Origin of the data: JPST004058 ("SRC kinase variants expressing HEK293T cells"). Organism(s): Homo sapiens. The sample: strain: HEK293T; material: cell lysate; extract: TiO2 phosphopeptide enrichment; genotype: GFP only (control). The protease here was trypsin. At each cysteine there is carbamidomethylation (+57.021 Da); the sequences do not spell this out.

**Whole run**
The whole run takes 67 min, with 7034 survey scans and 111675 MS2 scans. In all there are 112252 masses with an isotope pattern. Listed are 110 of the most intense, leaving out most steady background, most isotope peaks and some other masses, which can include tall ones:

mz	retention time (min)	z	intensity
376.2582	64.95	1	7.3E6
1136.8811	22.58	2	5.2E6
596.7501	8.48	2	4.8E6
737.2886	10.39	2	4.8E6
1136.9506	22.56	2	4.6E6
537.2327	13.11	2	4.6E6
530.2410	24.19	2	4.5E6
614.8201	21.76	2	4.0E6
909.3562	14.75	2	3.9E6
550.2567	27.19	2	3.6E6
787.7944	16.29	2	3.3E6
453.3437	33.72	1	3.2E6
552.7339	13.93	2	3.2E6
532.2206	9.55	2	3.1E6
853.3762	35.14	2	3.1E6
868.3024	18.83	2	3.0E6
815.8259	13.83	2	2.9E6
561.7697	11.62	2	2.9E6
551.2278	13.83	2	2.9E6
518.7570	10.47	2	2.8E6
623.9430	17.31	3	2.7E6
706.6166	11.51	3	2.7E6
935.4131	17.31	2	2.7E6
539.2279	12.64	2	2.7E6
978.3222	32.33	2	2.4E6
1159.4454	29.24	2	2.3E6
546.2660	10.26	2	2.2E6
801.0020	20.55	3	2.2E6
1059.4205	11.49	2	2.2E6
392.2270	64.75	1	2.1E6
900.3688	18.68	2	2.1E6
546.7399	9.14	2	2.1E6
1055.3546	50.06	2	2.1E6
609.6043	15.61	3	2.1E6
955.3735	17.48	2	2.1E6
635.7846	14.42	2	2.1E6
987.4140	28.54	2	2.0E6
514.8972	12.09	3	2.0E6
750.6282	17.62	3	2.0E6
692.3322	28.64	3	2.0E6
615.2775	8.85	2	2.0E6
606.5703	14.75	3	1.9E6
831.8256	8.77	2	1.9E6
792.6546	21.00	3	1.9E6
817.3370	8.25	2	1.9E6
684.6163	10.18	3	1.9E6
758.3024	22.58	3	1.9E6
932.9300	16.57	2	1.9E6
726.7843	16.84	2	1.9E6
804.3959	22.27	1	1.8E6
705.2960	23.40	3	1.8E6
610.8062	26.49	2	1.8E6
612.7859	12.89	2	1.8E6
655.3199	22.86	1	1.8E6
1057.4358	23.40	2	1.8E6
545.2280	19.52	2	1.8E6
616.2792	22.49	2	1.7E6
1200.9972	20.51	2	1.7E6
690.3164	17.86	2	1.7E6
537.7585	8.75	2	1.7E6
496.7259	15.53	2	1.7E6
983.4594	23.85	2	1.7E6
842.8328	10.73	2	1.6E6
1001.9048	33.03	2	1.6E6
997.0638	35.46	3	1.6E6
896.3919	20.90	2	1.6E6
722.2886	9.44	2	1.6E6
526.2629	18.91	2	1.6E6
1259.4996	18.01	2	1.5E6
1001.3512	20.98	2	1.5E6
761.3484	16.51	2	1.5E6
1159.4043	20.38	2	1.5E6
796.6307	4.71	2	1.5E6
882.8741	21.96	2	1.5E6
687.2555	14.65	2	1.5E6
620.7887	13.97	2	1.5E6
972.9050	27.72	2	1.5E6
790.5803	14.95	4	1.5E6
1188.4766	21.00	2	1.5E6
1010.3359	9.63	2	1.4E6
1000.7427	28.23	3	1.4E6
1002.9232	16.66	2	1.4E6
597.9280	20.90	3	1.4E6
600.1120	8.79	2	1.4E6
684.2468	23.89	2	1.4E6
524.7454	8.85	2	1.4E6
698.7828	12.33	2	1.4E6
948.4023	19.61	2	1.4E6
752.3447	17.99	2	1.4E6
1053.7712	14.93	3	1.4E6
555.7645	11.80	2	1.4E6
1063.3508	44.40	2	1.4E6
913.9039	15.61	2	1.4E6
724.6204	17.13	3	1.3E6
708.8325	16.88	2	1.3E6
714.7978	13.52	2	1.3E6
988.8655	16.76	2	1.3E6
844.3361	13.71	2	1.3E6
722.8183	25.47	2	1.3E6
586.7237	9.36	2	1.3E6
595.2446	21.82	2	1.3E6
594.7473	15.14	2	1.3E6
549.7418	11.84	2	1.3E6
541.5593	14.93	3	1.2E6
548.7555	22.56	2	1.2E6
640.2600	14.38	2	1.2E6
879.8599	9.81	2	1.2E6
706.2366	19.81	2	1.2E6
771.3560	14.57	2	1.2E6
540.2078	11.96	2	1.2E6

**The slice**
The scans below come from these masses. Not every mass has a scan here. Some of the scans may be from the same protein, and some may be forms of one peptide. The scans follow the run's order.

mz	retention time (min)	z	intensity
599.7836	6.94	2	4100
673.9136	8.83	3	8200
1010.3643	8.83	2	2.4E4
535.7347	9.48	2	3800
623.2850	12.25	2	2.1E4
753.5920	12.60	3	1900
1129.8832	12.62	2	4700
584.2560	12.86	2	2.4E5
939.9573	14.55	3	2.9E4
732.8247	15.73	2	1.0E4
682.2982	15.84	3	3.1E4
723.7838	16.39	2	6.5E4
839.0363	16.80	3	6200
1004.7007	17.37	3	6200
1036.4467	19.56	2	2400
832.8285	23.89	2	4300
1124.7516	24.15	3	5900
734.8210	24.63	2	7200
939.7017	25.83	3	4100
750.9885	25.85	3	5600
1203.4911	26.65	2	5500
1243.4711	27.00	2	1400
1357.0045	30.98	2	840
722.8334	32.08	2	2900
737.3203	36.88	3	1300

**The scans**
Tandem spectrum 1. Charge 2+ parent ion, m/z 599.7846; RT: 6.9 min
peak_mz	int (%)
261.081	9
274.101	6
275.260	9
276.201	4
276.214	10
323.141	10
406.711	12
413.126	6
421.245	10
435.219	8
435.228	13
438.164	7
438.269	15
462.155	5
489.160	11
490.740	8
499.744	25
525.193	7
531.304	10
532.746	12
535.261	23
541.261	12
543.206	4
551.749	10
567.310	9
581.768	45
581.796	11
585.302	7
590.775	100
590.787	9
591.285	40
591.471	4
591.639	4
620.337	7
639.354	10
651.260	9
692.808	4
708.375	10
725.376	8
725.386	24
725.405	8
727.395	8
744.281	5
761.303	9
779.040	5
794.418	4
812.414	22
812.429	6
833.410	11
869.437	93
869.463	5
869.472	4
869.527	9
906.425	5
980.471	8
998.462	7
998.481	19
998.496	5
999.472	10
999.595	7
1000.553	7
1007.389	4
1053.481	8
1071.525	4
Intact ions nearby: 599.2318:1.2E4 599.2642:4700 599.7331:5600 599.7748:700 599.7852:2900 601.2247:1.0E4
Best hit: EAEGSSAEYKK
Match probability: 99%
From: Nuclear autoantigenic sperm protein (NASP, P49321)
What each peak is: 274.101 -> internal-EGS | 406.711 -> y7^2 | 421.245 -> y3-17 | 435.219 -> y8^2 | 438.269 -> y3 | 490.740 -> y9-18^2 | 499.744 -> y9^2 | 535.261 -> y10^2 | 543.206 -> b6-18 | 567.310 -> y4 | 590.775 -> precursor-18^2 | 620.337 -> y5-18 | 725.386 -> y6 | 761.303 -> b8 | 812.414 -> y7 | 869.437 -> y8 | 980.471 -> y9-18 | 998.481 -> y9

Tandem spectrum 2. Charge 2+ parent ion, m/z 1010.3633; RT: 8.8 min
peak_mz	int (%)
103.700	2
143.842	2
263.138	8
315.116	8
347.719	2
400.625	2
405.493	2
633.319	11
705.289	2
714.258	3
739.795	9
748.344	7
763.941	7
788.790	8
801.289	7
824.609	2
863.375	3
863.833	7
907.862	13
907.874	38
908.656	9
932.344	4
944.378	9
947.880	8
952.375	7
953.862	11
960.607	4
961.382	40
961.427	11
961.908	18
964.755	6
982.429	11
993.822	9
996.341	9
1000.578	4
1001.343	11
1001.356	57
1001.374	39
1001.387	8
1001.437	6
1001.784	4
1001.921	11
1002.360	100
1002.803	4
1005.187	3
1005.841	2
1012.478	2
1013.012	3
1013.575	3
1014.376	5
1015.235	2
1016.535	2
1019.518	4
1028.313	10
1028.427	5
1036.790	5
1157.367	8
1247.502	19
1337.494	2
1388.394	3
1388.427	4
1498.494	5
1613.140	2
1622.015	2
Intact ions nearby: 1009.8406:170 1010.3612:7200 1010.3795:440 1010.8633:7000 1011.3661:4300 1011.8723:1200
Best hit: EGEETEGS(+79.97)EEDDKENDK
Match probability: 85%
Not ruled out: EGEET(+79.97)EGSEEDDKENDK (5%)
Same sequence; the site is what is uncertain.
From: Nuclear autoantigenic sperm protein (NASP, P49321)
What each peak is under the best match: 633.319 -> y5 | 714.258 -> b7-18 | 748.344 -> y6 | 801.289 -> b8-98 | 863.375 -> y7 | 961.382 -> precursor-98^2 | 1001.356 -> precursor-18^2 | 1028.313 -> b9 | 1157.367 -> b10 | 1247.502 -> y11-98 | 1498.494 -> b13-17

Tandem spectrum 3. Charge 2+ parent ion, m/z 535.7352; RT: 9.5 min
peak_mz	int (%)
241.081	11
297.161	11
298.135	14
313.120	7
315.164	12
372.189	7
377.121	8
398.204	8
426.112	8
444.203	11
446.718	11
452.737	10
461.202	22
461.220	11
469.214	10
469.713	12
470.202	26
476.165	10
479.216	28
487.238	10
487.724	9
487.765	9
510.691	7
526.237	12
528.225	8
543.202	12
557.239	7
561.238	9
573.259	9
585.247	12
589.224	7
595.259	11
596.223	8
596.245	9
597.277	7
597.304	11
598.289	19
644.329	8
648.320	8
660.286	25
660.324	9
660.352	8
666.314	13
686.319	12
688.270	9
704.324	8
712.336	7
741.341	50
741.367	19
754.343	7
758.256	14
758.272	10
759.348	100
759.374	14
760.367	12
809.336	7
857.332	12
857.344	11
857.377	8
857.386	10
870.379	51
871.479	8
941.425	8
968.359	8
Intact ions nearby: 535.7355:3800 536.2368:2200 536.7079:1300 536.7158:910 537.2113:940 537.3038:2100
Against scan 1, the neutral mass is about 128.10 Da lighter. Moved by the same mass: scan 1's y6 to 597.277 (y5 here), y8 to 741.341 (y7 here), y9 to 870.379 (y8 here).
Best hit: EAEGSSAEYK
Match probability: 90%
From: Nuclear autoantigenic sperm protein (NASP, P49321)
What each peak is: 543.202 -> b6-18 | 597.277 -> y5 | 666.314 -> y6-18 | 741.341 -> y7 | 870.379 -> y8 | 941.425 -> y9

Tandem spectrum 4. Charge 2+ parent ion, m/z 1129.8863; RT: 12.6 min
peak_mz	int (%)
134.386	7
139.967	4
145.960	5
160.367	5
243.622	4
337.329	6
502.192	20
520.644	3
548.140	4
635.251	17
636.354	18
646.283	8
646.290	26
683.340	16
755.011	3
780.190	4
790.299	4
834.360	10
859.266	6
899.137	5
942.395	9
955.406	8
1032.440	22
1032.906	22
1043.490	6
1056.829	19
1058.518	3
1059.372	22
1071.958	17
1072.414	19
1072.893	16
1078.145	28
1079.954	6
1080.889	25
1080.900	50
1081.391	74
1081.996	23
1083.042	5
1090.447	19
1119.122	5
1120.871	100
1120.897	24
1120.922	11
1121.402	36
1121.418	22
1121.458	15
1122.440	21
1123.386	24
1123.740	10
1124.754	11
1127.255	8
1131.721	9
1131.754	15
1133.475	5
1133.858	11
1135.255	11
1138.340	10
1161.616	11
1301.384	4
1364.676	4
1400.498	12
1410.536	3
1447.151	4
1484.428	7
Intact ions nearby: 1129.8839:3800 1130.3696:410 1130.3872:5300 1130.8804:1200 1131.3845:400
Best hit: EEQMKEGEET(+79.97)EGS(+79.97)EEDDK
Match probability: 90%
From: Nuclear autoantigenic sperm protein (NASP, P49321)
What each peak is: 635.251 -> y5 | 646.290 -> b5 | 859.266 -> y7 | 1056.829 -> b17^2 | 1072.414 -> b9-18 | 1080.889 -> precursor-98^2 | 1090.447 -> b9 | 1120.871 -> precursor-18^2 | 1400.498 -> b11 | 1484.428 -> y12

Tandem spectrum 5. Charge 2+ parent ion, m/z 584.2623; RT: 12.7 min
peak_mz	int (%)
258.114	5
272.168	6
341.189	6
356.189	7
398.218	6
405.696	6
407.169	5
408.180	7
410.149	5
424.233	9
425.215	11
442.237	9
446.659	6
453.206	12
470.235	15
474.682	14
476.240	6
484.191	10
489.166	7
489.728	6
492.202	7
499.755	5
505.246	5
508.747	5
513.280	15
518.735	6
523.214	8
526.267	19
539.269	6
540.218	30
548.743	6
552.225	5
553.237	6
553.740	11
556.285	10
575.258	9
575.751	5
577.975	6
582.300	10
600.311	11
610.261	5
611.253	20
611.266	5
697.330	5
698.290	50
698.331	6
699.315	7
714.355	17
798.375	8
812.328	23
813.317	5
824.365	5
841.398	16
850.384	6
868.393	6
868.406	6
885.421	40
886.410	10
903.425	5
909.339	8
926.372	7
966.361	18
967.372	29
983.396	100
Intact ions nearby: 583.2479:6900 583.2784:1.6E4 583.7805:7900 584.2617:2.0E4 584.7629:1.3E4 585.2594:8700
Best hit: AIGNNSATS(+79.97)PR
Match probability: 95%
From: TGF-beta-activated kinase 1 and MAP3K7-binding protein 2 (TAB2, Q9NYJ8)
What each peak is: 272.168 -> y2 | 341.189 -> y3-98 | 356.189 -> b4 | 442.237 -> y4-98 | 453.206 -> b5-17 | 470.235 -> b5 | 492.202 -> y9^2 | 499.755 -> y10-98^2 | 513.280 -> y5-98 | 540.218 -> y4 | 548.743 -> y10^2 | 575.258 -> precursor-18^2 | 575.751 -> precursor-17^2 | 600.311 -> y6-98 | 611.253 -> y5 | 698.290 -> y6 | 714.355 -> y7-98 | 798.375 -> b9-98 | 812.328 -> y7 | 885.421 -> y9-98 | 909.339 -> y8-17 | 926.372 -> y8 | 966.361 -> y9-17 | 983.396 -> y9

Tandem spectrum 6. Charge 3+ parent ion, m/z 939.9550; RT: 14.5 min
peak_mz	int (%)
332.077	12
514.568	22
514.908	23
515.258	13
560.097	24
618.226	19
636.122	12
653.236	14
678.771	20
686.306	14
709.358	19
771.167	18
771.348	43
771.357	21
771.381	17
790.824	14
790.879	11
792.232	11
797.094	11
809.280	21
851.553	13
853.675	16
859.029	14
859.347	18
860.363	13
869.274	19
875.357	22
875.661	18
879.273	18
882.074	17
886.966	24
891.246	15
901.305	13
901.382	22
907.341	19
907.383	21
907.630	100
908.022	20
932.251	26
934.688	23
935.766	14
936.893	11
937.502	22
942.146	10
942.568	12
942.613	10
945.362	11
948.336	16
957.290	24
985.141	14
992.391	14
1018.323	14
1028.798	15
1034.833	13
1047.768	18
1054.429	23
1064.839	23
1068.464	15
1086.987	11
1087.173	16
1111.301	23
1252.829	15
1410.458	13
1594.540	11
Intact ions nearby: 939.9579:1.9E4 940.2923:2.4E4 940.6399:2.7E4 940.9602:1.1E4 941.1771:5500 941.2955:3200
Best hit: none found

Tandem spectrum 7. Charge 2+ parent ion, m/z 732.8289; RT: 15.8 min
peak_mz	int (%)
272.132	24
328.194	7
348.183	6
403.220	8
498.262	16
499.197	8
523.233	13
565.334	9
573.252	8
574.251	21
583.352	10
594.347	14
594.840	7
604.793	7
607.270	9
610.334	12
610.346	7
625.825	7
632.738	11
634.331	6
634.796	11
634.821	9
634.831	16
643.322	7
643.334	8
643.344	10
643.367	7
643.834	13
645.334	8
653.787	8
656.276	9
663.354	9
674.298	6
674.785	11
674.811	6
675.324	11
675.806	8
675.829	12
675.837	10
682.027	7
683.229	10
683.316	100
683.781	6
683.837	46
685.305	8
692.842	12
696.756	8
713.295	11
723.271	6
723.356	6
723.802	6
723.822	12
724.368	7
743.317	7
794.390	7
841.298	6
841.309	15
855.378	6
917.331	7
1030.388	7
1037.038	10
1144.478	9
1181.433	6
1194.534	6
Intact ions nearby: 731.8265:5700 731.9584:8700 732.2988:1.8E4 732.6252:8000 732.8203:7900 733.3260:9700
Best hit: RDPLQNS(+79.97)PGSEGK
Match probability: 75%
Not ruled out: RDPLQNSPGS(+79.97)EGK (15%)
Same sequence; the site is what is uncertain.
From: Protein Jade-1 (JADE1, Q6IE81)
What each peak is under the best match: 272.132 -> b2 | 523.233 -> b9^2 | 610.334 -> b5 | 683.837 -> precursor-98^2 | 723.271 -> y7-18 | 723.822 -> precursor-18^2 | 724.368 -> b6

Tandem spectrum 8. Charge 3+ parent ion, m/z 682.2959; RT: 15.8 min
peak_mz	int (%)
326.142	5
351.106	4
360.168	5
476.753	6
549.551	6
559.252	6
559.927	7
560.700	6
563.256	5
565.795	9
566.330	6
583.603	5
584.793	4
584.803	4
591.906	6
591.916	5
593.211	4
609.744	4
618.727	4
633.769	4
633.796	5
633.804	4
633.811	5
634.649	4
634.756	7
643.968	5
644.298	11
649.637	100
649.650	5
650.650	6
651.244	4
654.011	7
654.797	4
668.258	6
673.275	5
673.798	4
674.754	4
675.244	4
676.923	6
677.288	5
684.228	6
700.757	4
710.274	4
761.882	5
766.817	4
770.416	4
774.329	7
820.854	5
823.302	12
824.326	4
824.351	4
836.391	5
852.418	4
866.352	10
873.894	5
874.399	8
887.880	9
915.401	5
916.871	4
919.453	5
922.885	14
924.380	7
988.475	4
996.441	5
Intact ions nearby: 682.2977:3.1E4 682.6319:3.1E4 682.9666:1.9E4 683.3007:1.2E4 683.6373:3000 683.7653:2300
Best hit: SLAKPETDKEQDS(+79.97)EMEK
Match probability: 45%
Not ruled out: SLAKPET(+79.97)DKEQDSEMEK (40%)
Same sequence; the site is what is uncertain.
From: Nuclear autoantigenic sperm protein (NASP, P49321)
What each peak is under the best match: 476.753 -> b9-18^2 | 591.916 -> y14^3 | 649.637 -> precursor-98^3 | 651.244 -> y10-17^2 | 710.274 -> y11^2 | 774.329 -> y13-98^2 | 823.302 -> y13^2 | 836.391 -> b15-98^2 | 873.894 -> y15-98^2 | 874.399 -> y15-98^2 M+1 | 922.885 -> y15^2

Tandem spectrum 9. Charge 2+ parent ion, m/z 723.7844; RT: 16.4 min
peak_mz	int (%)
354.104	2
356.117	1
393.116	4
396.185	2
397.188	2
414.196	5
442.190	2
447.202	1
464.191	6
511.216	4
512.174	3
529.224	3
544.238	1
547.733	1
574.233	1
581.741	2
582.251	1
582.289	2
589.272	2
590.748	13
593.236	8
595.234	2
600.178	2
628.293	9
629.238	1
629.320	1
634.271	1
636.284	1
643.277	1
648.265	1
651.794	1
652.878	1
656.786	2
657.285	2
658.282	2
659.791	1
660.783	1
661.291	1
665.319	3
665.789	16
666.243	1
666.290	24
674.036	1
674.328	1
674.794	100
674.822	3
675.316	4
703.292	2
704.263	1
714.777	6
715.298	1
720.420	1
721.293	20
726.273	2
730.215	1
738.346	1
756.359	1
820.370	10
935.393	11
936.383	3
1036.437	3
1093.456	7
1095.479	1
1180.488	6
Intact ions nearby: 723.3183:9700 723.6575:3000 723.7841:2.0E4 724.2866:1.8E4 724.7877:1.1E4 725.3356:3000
Best hit: S(+79.97)VSGTDVQEECR
Match probability: 98%
From: Nuclear autoantigenic sperm protein (NASP, P49321)
What each peak is: 354.104 -> b3 | 393.116 -> b4-18 | 414.196 -> b5-98 | 464.191 -> y3 | 512.174 -> b5 | 529.224 -> b6-98 | 581.741 -> y10-18^2 | 590.748 -> y10^2 | 593.236 -> y4 | 628.293 -> b7-98 | 674.794 -> precursor-98^2 | 703.292 -> y5-18 | 704.263 -> y5-17 | 714.777 -> precursor-18^2 | 721.293 -> y5 | 726.273 -> b7 | 756.359 -> b8-98 | 820.370 -> y6 | 935.393 -> y7 | 1036.437 -> y8 | 1093.456 -> y9 | 1180.488 -> y10

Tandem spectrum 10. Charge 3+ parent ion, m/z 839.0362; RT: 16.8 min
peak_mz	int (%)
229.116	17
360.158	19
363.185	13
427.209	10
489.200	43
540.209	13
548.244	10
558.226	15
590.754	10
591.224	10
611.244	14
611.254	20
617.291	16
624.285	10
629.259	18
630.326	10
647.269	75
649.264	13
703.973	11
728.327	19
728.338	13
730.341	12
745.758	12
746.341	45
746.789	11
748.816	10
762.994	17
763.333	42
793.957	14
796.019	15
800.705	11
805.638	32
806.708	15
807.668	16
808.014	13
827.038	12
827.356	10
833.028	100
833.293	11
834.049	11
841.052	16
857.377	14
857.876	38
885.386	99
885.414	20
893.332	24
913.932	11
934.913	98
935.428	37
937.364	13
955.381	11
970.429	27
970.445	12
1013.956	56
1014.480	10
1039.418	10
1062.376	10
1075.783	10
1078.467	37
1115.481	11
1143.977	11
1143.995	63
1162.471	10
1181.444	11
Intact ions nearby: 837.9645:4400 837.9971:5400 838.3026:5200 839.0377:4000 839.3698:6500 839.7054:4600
Best hit: EVMESAVGNSSGSGQNEES(+79.97)PRKR
Match probability: 60%
Not ruled out: EVMESAVGNS(+79.97)SGSGQNEESPRKR (10%); EVMESAVGNSSGS(+79.97)GQNEESPRKR (10%); EVMESAVGNSS(+79.97)GSGQNEESPRKR (10%)
Same sequence; the site is what is uncertain.
From: F-box only protein 28 (FBXO28, Q9NVF7)
What each peak is under the best match: 229.116 -> b2 | 360.158 -> b3 | 489.200 -> b4 | 548.244 -> y8^2 | 558.226 -> b5-18 | 629.259 -> b6-18 | 647.269 -> b6 | 728.327 -> b7-18 | 746.341 -> b7 | 762.994 -> y21^3 | 763.333 -> y21^3 M+1 | 796.019 -> y22^3 | 833.028 -> precursor-18^3 | 885.386 -> y16^2 | 934.913 -> y17^2 | 970.429 -> y18^2 | 1013.956 -> y19^2 | 1078.467 -> y20^2 | 1143.995 -> y21^2 | 1162.471 -> b22-17^2

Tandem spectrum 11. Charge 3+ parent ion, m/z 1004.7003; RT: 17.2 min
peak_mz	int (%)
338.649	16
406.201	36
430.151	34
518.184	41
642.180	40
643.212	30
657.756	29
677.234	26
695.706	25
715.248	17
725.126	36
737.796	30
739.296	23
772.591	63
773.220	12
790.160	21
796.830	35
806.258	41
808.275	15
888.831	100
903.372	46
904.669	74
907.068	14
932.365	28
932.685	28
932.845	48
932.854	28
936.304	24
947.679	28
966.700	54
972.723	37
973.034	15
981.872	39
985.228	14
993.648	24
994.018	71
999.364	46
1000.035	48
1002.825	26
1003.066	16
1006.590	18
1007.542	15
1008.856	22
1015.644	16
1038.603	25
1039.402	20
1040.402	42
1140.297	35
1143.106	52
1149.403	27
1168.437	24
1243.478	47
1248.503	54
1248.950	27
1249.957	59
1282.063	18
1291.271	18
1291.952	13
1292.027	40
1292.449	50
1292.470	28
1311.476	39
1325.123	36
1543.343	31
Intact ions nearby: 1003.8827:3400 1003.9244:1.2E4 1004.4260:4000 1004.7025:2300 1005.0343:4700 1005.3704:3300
Best hit: GDEQSCEEDVSSDTCPKEEDT(+79.97)EEEK
Match probability: 75%
Not ruled out: GDEQSCEEDVSS(+79.97)DTCPKEEDTEEEK (5%); GDEQSCEEDVSSDT(+79.97)CPKEEDTEEEK (5%); another sequence or form (15%)
Same sequence; the site is what is uncertain.
From: BLOC-2 complex member HPS5 (HPS5, Q9UPZ3)
What each peak is under the best match: 430.151 -> b4 | 715.248 -> y5 | 806.258 -> b7 | 888.831 -> y14^2 | 981.872 -> y16^2 | 1039.402 -> y17^2 | 1149.403 -> b10 | 1168.437 -> y19^2 | 1291.952 -> y21^2

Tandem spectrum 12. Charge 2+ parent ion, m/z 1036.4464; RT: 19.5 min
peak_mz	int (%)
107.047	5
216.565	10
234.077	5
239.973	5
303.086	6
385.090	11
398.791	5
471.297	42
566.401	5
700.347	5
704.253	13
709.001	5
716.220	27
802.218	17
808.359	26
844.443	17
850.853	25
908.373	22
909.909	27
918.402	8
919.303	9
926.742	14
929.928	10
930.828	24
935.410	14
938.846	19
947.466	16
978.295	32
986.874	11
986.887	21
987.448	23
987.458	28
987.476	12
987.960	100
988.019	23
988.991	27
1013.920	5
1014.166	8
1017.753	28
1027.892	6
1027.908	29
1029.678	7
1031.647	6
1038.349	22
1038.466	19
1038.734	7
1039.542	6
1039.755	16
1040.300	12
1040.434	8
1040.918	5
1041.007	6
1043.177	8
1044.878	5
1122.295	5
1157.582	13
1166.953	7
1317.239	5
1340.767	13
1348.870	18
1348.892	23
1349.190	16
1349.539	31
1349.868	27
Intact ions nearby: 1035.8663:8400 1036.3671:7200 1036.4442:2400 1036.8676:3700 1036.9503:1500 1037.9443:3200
Best hit: S(+79.97)RSSHS(+79.97)LPSEASSQPQVK
Match probability: 30%
Not ruled out: S(+79.97)RSS(+79.97)HSLPSEASSQPQVK (10%); S(+79.97)RS(+79.97)SHSLPSEASSQPQVK (10%); another sequence or form (50%)
Same sequence; the site is what is uncertain.
From: Synaptojanin-1 (SYNJ1, O43426), if the peptide is right
What each peak is under the best match: 471.297 -> y4 | 704.253 -> b6-98 | 802.218 -> b6 | 844.443 -> y8 | 987.458 -> precursor-98^2 | 1157.582 -> y11

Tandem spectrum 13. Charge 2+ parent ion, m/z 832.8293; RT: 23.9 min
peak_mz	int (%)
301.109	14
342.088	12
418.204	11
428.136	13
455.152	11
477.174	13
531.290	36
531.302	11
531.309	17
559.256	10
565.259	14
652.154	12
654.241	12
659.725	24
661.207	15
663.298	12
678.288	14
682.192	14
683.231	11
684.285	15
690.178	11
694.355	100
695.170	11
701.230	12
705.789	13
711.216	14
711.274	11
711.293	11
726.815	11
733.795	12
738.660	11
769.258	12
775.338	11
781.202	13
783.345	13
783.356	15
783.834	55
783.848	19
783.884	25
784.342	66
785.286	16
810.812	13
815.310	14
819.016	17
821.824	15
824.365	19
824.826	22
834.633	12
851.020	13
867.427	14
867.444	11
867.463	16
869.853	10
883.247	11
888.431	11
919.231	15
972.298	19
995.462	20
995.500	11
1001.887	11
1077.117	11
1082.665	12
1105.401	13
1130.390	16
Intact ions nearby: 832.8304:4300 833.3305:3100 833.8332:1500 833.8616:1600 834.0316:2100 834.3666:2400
Best hit: NEDSGS(+79.97)ETAYLENR
Match probability: 45%
Not ruled out: NEDS(+79.97)GSETAYLENR (45%); NEDSGSET(+79.97)AYLENR (10%)
Same sequence; the site is what is uncertain.
From: Coiled-coil domain-containing protein 14 (CCDC14, Q49A88)
What each peak is under the best match: 342.088 -> b3-17 | 418.204 -> y3 | 428.136 -> b4-18 | 531.290 -> y4 | 652.154 -> b6-18 | 694.355 -> y5 | 701.230 -> b7-98 | 711.274 -> y12^2 | 726.815 -> y13-98^2 | 781.202 -> b7-18 | 783.834 -> precursor-98^2 | 784.342 -> precursor-98^2 M+1 | 883.247 -> b8-17 | 995.462 -> y8

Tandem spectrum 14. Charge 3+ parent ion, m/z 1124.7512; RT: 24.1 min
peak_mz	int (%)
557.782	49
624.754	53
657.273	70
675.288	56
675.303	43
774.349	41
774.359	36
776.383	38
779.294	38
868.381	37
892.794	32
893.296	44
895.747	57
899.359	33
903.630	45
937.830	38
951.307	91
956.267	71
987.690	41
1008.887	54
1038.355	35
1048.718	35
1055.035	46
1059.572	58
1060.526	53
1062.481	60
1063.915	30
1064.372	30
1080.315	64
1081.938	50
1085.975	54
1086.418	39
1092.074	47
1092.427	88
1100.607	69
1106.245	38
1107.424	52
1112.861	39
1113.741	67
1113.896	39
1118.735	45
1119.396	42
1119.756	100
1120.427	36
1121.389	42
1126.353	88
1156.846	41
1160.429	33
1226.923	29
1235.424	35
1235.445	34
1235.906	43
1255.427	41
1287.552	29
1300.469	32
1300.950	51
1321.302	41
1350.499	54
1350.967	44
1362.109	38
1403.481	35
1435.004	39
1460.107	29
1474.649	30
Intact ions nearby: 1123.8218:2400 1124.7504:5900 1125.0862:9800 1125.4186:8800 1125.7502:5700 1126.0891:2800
Best hit: TEDESLVENNDNIDET(+79.97)EGS(+79.97)EEDDKENDK
Match probability: 60%
Not ruled out: another sequence or form (40%)
From: a variant or close relative of Nuclear autoantigenic sperm protein (NASP, P49321), if the peptide is right
What each peak is: 657.273 -> b6-18 | 675.288 -> b6 | 774.349 -> b7 | 779.294 -> y13-98^2 | 892.794 -> y14^2 | 893.296 -> y14^2 M+1 | 1092.074 -> precursor-98^3 | 1112.861 -> y18-17^2 | 1118.735 -> precursor-18^3 | 1121.389 -> y18^2 | 1226.923 -> y20-17^2 | 1235.424 -> y20^2 | 1300.469 -> y22-98^2

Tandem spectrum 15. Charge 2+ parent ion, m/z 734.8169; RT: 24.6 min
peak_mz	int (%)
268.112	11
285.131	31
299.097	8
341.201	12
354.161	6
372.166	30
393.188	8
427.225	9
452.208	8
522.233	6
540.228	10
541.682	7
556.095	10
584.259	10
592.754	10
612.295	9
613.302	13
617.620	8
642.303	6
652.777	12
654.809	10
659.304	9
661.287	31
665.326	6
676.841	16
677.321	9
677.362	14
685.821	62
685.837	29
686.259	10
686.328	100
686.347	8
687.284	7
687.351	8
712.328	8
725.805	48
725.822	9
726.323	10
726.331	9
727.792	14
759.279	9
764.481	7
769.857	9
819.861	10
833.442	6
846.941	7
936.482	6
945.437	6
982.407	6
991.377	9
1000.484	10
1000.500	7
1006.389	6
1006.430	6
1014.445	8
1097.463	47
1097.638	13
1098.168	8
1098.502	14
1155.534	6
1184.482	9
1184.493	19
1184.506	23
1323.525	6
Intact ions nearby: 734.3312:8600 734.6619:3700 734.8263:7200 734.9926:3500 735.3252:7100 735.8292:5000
Best hit: FHSPSTTWS(+79.97)PNK
Match probability: 75%
Not ruled out: FHSPS(+79.97)TTWSPNK (5%); another sequence or form (20%)
Same sequence; the site is what is uncertain.
From: Protein SCAF11 (SCAF11, Q99590)
What each peak is under the best match: 285.131 -> b2 | 354.161 -> b3-18 | 372.166 -> b3 | 427.225 -> y4-98 | 540.228 -> y9-18^2 | 592.754 -> y10^2 | 612.295 -> y11-98^2 | 613.302 -> y5-98 | 652.777 -> y11-17^2 | 661.287 -> y11^2 | 685.821 -> precursor-98^2 | 686.328 -> precursor-98^2 M+1 | 725.805 -> precursor-18^2 | 982.407 -> y8-18 | 1097.463 -> y9 | 1184.493 -> y10

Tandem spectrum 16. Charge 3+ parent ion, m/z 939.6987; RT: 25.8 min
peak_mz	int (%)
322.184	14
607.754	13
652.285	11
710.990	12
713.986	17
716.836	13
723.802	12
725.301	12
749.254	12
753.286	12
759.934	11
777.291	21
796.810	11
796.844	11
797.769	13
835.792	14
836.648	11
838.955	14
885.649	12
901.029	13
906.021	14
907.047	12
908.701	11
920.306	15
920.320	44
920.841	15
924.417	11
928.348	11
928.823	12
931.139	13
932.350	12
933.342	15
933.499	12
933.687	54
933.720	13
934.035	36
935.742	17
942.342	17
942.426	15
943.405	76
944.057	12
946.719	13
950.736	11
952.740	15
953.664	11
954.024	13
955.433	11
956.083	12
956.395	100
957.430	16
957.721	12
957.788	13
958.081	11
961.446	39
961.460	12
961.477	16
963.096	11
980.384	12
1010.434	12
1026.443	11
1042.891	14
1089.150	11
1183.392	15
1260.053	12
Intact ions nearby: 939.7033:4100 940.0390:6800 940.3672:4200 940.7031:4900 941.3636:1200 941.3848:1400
Best hit: QMNENS(+79.97)VTHCSENNMPSSDLADEK
Match probability: 45%
Not ruled out: QMNENSVTHCS(+79.97)ENNMPSSDLADEK (10%); QMNENSVT(+79.97)HCSENNMPSSDLADEK (5%); another sequence or form (40%)
Same sequence; the site is what is uncertain.
From: Protein SCAF11 (SCAF11, Q99590), if the peptide is right
What each peak is under the best match: 652.285 -> y12-17^2 | 725.301 -> y13^2 | 749.254 -> b12^2 | 797.769 -> b13-17^2 | 907.047 -> precursor-98^3 | 920.306 -> b15-17^2 | 928.348 -> b16-98^2 | 928.823 -> b15^2 | 933.687 -> precursor-18^3 | 934.035 -> precursor-17^3 | 961.446 -> y9

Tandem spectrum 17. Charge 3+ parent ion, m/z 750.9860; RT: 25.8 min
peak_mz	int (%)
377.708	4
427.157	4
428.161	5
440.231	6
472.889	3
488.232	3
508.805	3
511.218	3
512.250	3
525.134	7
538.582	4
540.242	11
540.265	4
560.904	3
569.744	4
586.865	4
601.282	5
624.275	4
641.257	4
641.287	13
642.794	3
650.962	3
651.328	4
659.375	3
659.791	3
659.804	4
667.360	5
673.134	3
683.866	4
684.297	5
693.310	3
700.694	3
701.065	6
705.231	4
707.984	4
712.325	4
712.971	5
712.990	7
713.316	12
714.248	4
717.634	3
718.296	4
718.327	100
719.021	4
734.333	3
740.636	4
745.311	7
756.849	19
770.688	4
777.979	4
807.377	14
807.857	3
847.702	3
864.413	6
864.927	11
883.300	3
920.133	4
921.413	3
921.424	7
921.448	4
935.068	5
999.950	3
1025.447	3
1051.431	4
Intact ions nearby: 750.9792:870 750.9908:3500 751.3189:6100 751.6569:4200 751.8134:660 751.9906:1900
Best hit: NS(+79.97)QDITPVDNSMDSNIHQR
Match probability: 90%
From: Neogenin (NEO1, Q92859)
What each peak is: 377.708 -> y6^2 | 427.157 -> b4-98 | 440.231 -> y3 | 525.134 -> b4 | 540.242 -> b5-98 | 601.282 -> y10^2 | 641.287 -> b6-98 | 667.360 -> y5 | 712.971 -> y18^3 | 718.327 -> precursor-98^3 | 745.311 -> precursor-17^3 | 756.849 -> y13^2 | 807.377 -> y14^2 | 921.424 -> y16^2

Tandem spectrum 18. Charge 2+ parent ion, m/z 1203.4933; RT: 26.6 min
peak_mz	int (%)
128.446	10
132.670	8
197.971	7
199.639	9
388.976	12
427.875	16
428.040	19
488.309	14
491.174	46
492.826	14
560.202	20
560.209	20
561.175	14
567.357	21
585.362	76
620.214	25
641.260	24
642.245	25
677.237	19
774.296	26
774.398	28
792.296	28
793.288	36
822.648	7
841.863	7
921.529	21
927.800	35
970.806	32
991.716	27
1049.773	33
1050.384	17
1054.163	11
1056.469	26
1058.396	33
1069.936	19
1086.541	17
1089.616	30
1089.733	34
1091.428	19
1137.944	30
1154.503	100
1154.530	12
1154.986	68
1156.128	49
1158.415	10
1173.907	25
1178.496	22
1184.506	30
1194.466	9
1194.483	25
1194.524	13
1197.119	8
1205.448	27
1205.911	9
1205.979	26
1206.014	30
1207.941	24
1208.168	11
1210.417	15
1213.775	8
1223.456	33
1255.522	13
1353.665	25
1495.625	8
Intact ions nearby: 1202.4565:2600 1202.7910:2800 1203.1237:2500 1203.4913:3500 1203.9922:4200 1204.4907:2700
Best hit: SSSNDSVDEETAESDTS(+79.97)PVLEK
Match probability: 70%
Not ruled out: SSSNDSVDEETAES(+79.97)DTSPVLEK (10%); SSSNDSVDEETAESDT(+79.97)SPVLEK (10%)
Same sequence; the site is what is uncertain.
From: Protein SCAF11 (SCAF11, Q99590)
What each peak is under the best match: 488.309 -> y4 | 491.174 -> b5 | 560.202 -> b6-18 | 561.175 -> b6-17 | 567.357 -> y5-18 | 585.362 -> y5 | 774.296 -> b8-18 | 792.296 -> b8 | 1050.384 -> b10 | 1086.541 -> y10-98 | 1154.503 -> precursor-98^2 | 1184.506 -> y10 | 1194.483 -> precursor-18^2 | 1205.448 -> b12-17 | 1255.522 -> y11

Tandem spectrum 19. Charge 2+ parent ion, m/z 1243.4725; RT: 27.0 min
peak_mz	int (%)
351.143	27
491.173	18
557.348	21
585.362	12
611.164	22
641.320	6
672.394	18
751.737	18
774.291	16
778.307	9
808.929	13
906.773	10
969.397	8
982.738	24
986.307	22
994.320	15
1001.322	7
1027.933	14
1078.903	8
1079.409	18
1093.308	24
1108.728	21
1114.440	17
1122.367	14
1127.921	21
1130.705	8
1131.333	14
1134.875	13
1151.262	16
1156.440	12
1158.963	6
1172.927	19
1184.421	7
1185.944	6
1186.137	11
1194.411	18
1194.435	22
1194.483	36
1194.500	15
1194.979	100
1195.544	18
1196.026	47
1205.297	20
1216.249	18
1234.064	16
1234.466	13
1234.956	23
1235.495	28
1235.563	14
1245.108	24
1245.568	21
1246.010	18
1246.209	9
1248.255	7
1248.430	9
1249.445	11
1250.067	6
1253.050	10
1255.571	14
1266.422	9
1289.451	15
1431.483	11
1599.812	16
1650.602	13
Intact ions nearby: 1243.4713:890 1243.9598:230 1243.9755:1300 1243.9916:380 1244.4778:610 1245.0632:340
Best hit: SSSNDS(+79.97)VDEETAES(+79.97)DTSPVLEK
Match probability: 35%
Not ruled out: SSSNDSVDEET(+79.97)AES(+79.97)DTSPVLEK (15%); SSSNDS(+79.97)VDEETAESDT(+79.97)SPVLEK (10%); SSSNDS(+79.97)VDEETAESDTS(+79.97)PVLEK (5%); another sequence or form (35%)
Same sequence; the site is what is uncertain.
From: Protein SCAF11 (SCAF11, Q99590), if the peptide is right
What each peak is under the best match: 491.173 -> b5 | 585.362 -> y5 | 672.394 -> y6 | 774.291 -> b8-98 | 1156.440 -> y20^2 | 1194.483 -> precursor-98^2 | 1194.979 -> precursor-98^2 M+1 | 1234.466 -> precursor-18^2 | 1234.956 -> precursor-17^2 | 1431.483 -> b13

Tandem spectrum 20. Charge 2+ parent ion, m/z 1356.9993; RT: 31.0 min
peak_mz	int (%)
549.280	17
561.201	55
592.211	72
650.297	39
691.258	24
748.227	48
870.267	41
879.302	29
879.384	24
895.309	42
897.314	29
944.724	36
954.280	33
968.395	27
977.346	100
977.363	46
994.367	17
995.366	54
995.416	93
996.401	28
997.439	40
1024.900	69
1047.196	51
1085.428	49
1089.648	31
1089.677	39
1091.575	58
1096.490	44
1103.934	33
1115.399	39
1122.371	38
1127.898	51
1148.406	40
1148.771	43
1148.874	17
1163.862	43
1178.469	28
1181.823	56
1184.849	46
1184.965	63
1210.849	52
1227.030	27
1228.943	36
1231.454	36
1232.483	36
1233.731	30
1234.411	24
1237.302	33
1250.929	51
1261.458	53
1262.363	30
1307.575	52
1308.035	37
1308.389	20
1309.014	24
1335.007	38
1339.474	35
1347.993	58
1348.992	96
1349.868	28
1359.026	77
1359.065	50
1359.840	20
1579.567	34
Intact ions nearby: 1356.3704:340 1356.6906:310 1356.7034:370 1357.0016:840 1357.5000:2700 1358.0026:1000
Best hit: SDNENDGYVPDVEMS(+79.97)DSESEASEK
Match probability: 30%
Not ruled out: SDNENDGYVPDVEMSDS(+79.97)ESEASEK (25%); another sequence or form (45%)
Same sequence; the site is what is uncertain.
From: Protein Jade-1 (JADE1, Q6IE81), if the peptide is right
What each peak is under the best match: 650.297 -> y6 | 895.309 -> b8 | 977.346 -> b9-17 | 994.367 -> b9 | 1085.428 -> y20-98^2 | 1148.406 -> y10 | 1308.035 -> precursor-98^2 | 1347.993 -> precursor-18^2

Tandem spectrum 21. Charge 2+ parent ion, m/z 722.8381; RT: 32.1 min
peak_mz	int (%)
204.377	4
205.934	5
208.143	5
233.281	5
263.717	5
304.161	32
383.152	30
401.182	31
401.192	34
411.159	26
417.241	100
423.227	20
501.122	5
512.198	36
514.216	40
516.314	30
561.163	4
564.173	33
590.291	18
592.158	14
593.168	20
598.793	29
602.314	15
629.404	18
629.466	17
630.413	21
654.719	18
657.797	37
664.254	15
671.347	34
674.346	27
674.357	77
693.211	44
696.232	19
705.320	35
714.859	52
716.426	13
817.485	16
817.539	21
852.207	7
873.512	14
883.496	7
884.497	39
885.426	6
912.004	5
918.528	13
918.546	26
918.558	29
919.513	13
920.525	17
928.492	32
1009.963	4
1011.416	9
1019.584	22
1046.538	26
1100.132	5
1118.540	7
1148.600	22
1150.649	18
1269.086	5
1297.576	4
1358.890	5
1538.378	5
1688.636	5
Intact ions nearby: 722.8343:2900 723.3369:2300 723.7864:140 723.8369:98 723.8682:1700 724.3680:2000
Best hit: ES(+79.97)ETTTSLVLER
Match probability: 95%
From: Single-stranded DNA-binding protein, mitochondrial (SSBP1, Q04837)
What each peak is: 304.161 -> y2 | 417.241 -> y3 | 516.314 -> y4 | 629.404 -> y5 | 716.426 -> y6 | 817.485 -> y7 | 918.528 -> y8 | 1019.584 -> y9 | 1148.600 -> y10

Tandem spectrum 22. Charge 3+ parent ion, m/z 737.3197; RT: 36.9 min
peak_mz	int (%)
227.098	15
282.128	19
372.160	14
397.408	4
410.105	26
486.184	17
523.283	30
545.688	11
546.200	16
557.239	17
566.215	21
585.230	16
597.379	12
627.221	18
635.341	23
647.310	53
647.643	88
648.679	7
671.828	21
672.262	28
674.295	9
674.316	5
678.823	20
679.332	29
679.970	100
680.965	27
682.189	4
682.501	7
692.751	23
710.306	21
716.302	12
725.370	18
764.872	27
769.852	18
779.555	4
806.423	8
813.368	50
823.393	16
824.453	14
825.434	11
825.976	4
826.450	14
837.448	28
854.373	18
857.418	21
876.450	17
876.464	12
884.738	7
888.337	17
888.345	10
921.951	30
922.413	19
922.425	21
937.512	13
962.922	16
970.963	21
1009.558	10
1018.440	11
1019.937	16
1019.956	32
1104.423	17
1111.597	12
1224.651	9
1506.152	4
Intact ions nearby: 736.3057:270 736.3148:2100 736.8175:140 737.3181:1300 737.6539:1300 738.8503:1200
Best hit: GDPEWSSETDALVGSRLS(+79.97)HS
Match probability: 45%
Not ruled out: GDPEWSSETDALVGS(+79.97)RLSHS (35%); GDPEWSSETDALVGSRLSHS(+79.97) (15%)
Same sequence; the site is what is uncertain.
From: Transmembrane protein 179B (TMEM179B, Q7Z7N9)
What each peak is under the best match: 410.105 -> y3 | 557.239 -> a5 | 585.230 -> b5 | 672.262 -> b6 | 679.970 -> y18^3 | 725.370 -> y7-98 | 769.852 -> y14^2 | 813.368 -> y15^2 | 824.453 -> y8-98 | 857.418 -> y16-98^2 | 888.337 -> b8 | 921.951 -> y17-98^2 | 922.413 -> y8 | 937.512 -> y9-98 | 1104.423 -> b10 | 1224.651 -> y12-98

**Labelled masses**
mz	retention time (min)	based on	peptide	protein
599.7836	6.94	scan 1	EAEGSSAEYKK	NASP
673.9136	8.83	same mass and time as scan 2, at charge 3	EGEETEGS(+79.97)EEDDKENDK (site uncertain)	NASP
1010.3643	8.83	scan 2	EGEETEGS(+79.97)EEDDKENDK (site uncertain)	NASP
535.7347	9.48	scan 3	EAEGSSAEYK	NASP
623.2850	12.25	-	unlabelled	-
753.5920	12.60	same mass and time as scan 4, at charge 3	EEQMKEGEET(+79.97)EGS(+79.97)EEDDK	NASP
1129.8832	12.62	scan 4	EEQMKEGEET(+79.97)EGS(+79.97)EEDDK	NASP
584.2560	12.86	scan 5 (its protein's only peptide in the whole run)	AIGNNSATS(+79.97)PR	TAB2 (rests on one peptide)
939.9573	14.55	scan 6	unlabelled	-
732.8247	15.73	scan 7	RDPLQNS(+79.97)PGSEGK (site uncertain)	JADE1
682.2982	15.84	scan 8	SLAKPETDKEQDS(+79.97)EMEK (site uncertain)	NASP
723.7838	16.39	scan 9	S(+79.97)VSGTDVQEECR	NASP
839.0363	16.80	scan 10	EVMESAVGNSSGSGQNEES(+79.97)PRKR (site uncertain)	FBXO28
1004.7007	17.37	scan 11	GDEQSCEEDVSSDTCPKEEDT(+79.97)EEEK (site uncertain)	HPS5
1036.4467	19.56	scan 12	S(+79.97)RSSHS(+79.97)LPSEASSQPQVK (only a guess)	SYNJ1, if the peptide is right
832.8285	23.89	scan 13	NEDSGS(+79.97)ETAYLENR (site uncertain)	CCDC14
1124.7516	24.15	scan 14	TEDESLVENNDNIDET(+79.97)EGS(+79.97)EEDDKENDK (uncertain)	a variant or close relative of NASP, if the peptide is right
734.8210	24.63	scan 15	FHSPSTTWS(+79.97)PNK (site uncertain)	SCAF11
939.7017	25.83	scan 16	QMNENS(+79.97)VTHCSENNMPSSDLADEK (only a guess)	SCAF11, if the peptide is right
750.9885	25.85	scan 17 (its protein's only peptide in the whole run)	NS(+79.97)QDITPVDNSMDSNIHQR	NEO1 (rests on one peptide)
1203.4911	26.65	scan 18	SSSNDSVDEETAESDTS(+79.97)PVLEK (site uncertain)	SCAF11
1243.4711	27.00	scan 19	SSSNDS(+79.97)VDEETAES(+79.97)DTSPVLEK (only a guess)	SCAF11, if the peptide is right
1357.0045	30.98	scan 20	SDNENDGYVPDVEMS(+79.97)DSESEASEK (only a guess)	JADE1, if the peptide is right
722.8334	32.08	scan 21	ES(+79.97)ETTTSLVLER	SSBP1
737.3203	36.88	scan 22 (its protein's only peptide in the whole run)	GDPEWSSETDALVGSRLS(+79.97)HS (site uncertain)	TMEM179B (rests on one peptide)

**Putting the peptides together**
- Scans 1, 2, 3, 4, 8 and 9: 6 peptides of Nuclear autoantigenic sperm protein (NASP, P49321). These scans cover residues 164-180, 244-255, 468-489 and 627-637 of its 788 residues. Scan 14 may belong here too.
- Scans 15 and 18: 2 peptides of Protein SCAF11 (SCAF11, Q99590). These scans cover residues 400-421 and 794-805 of its 1463 residues. Scans 16 and 19 may belong here too.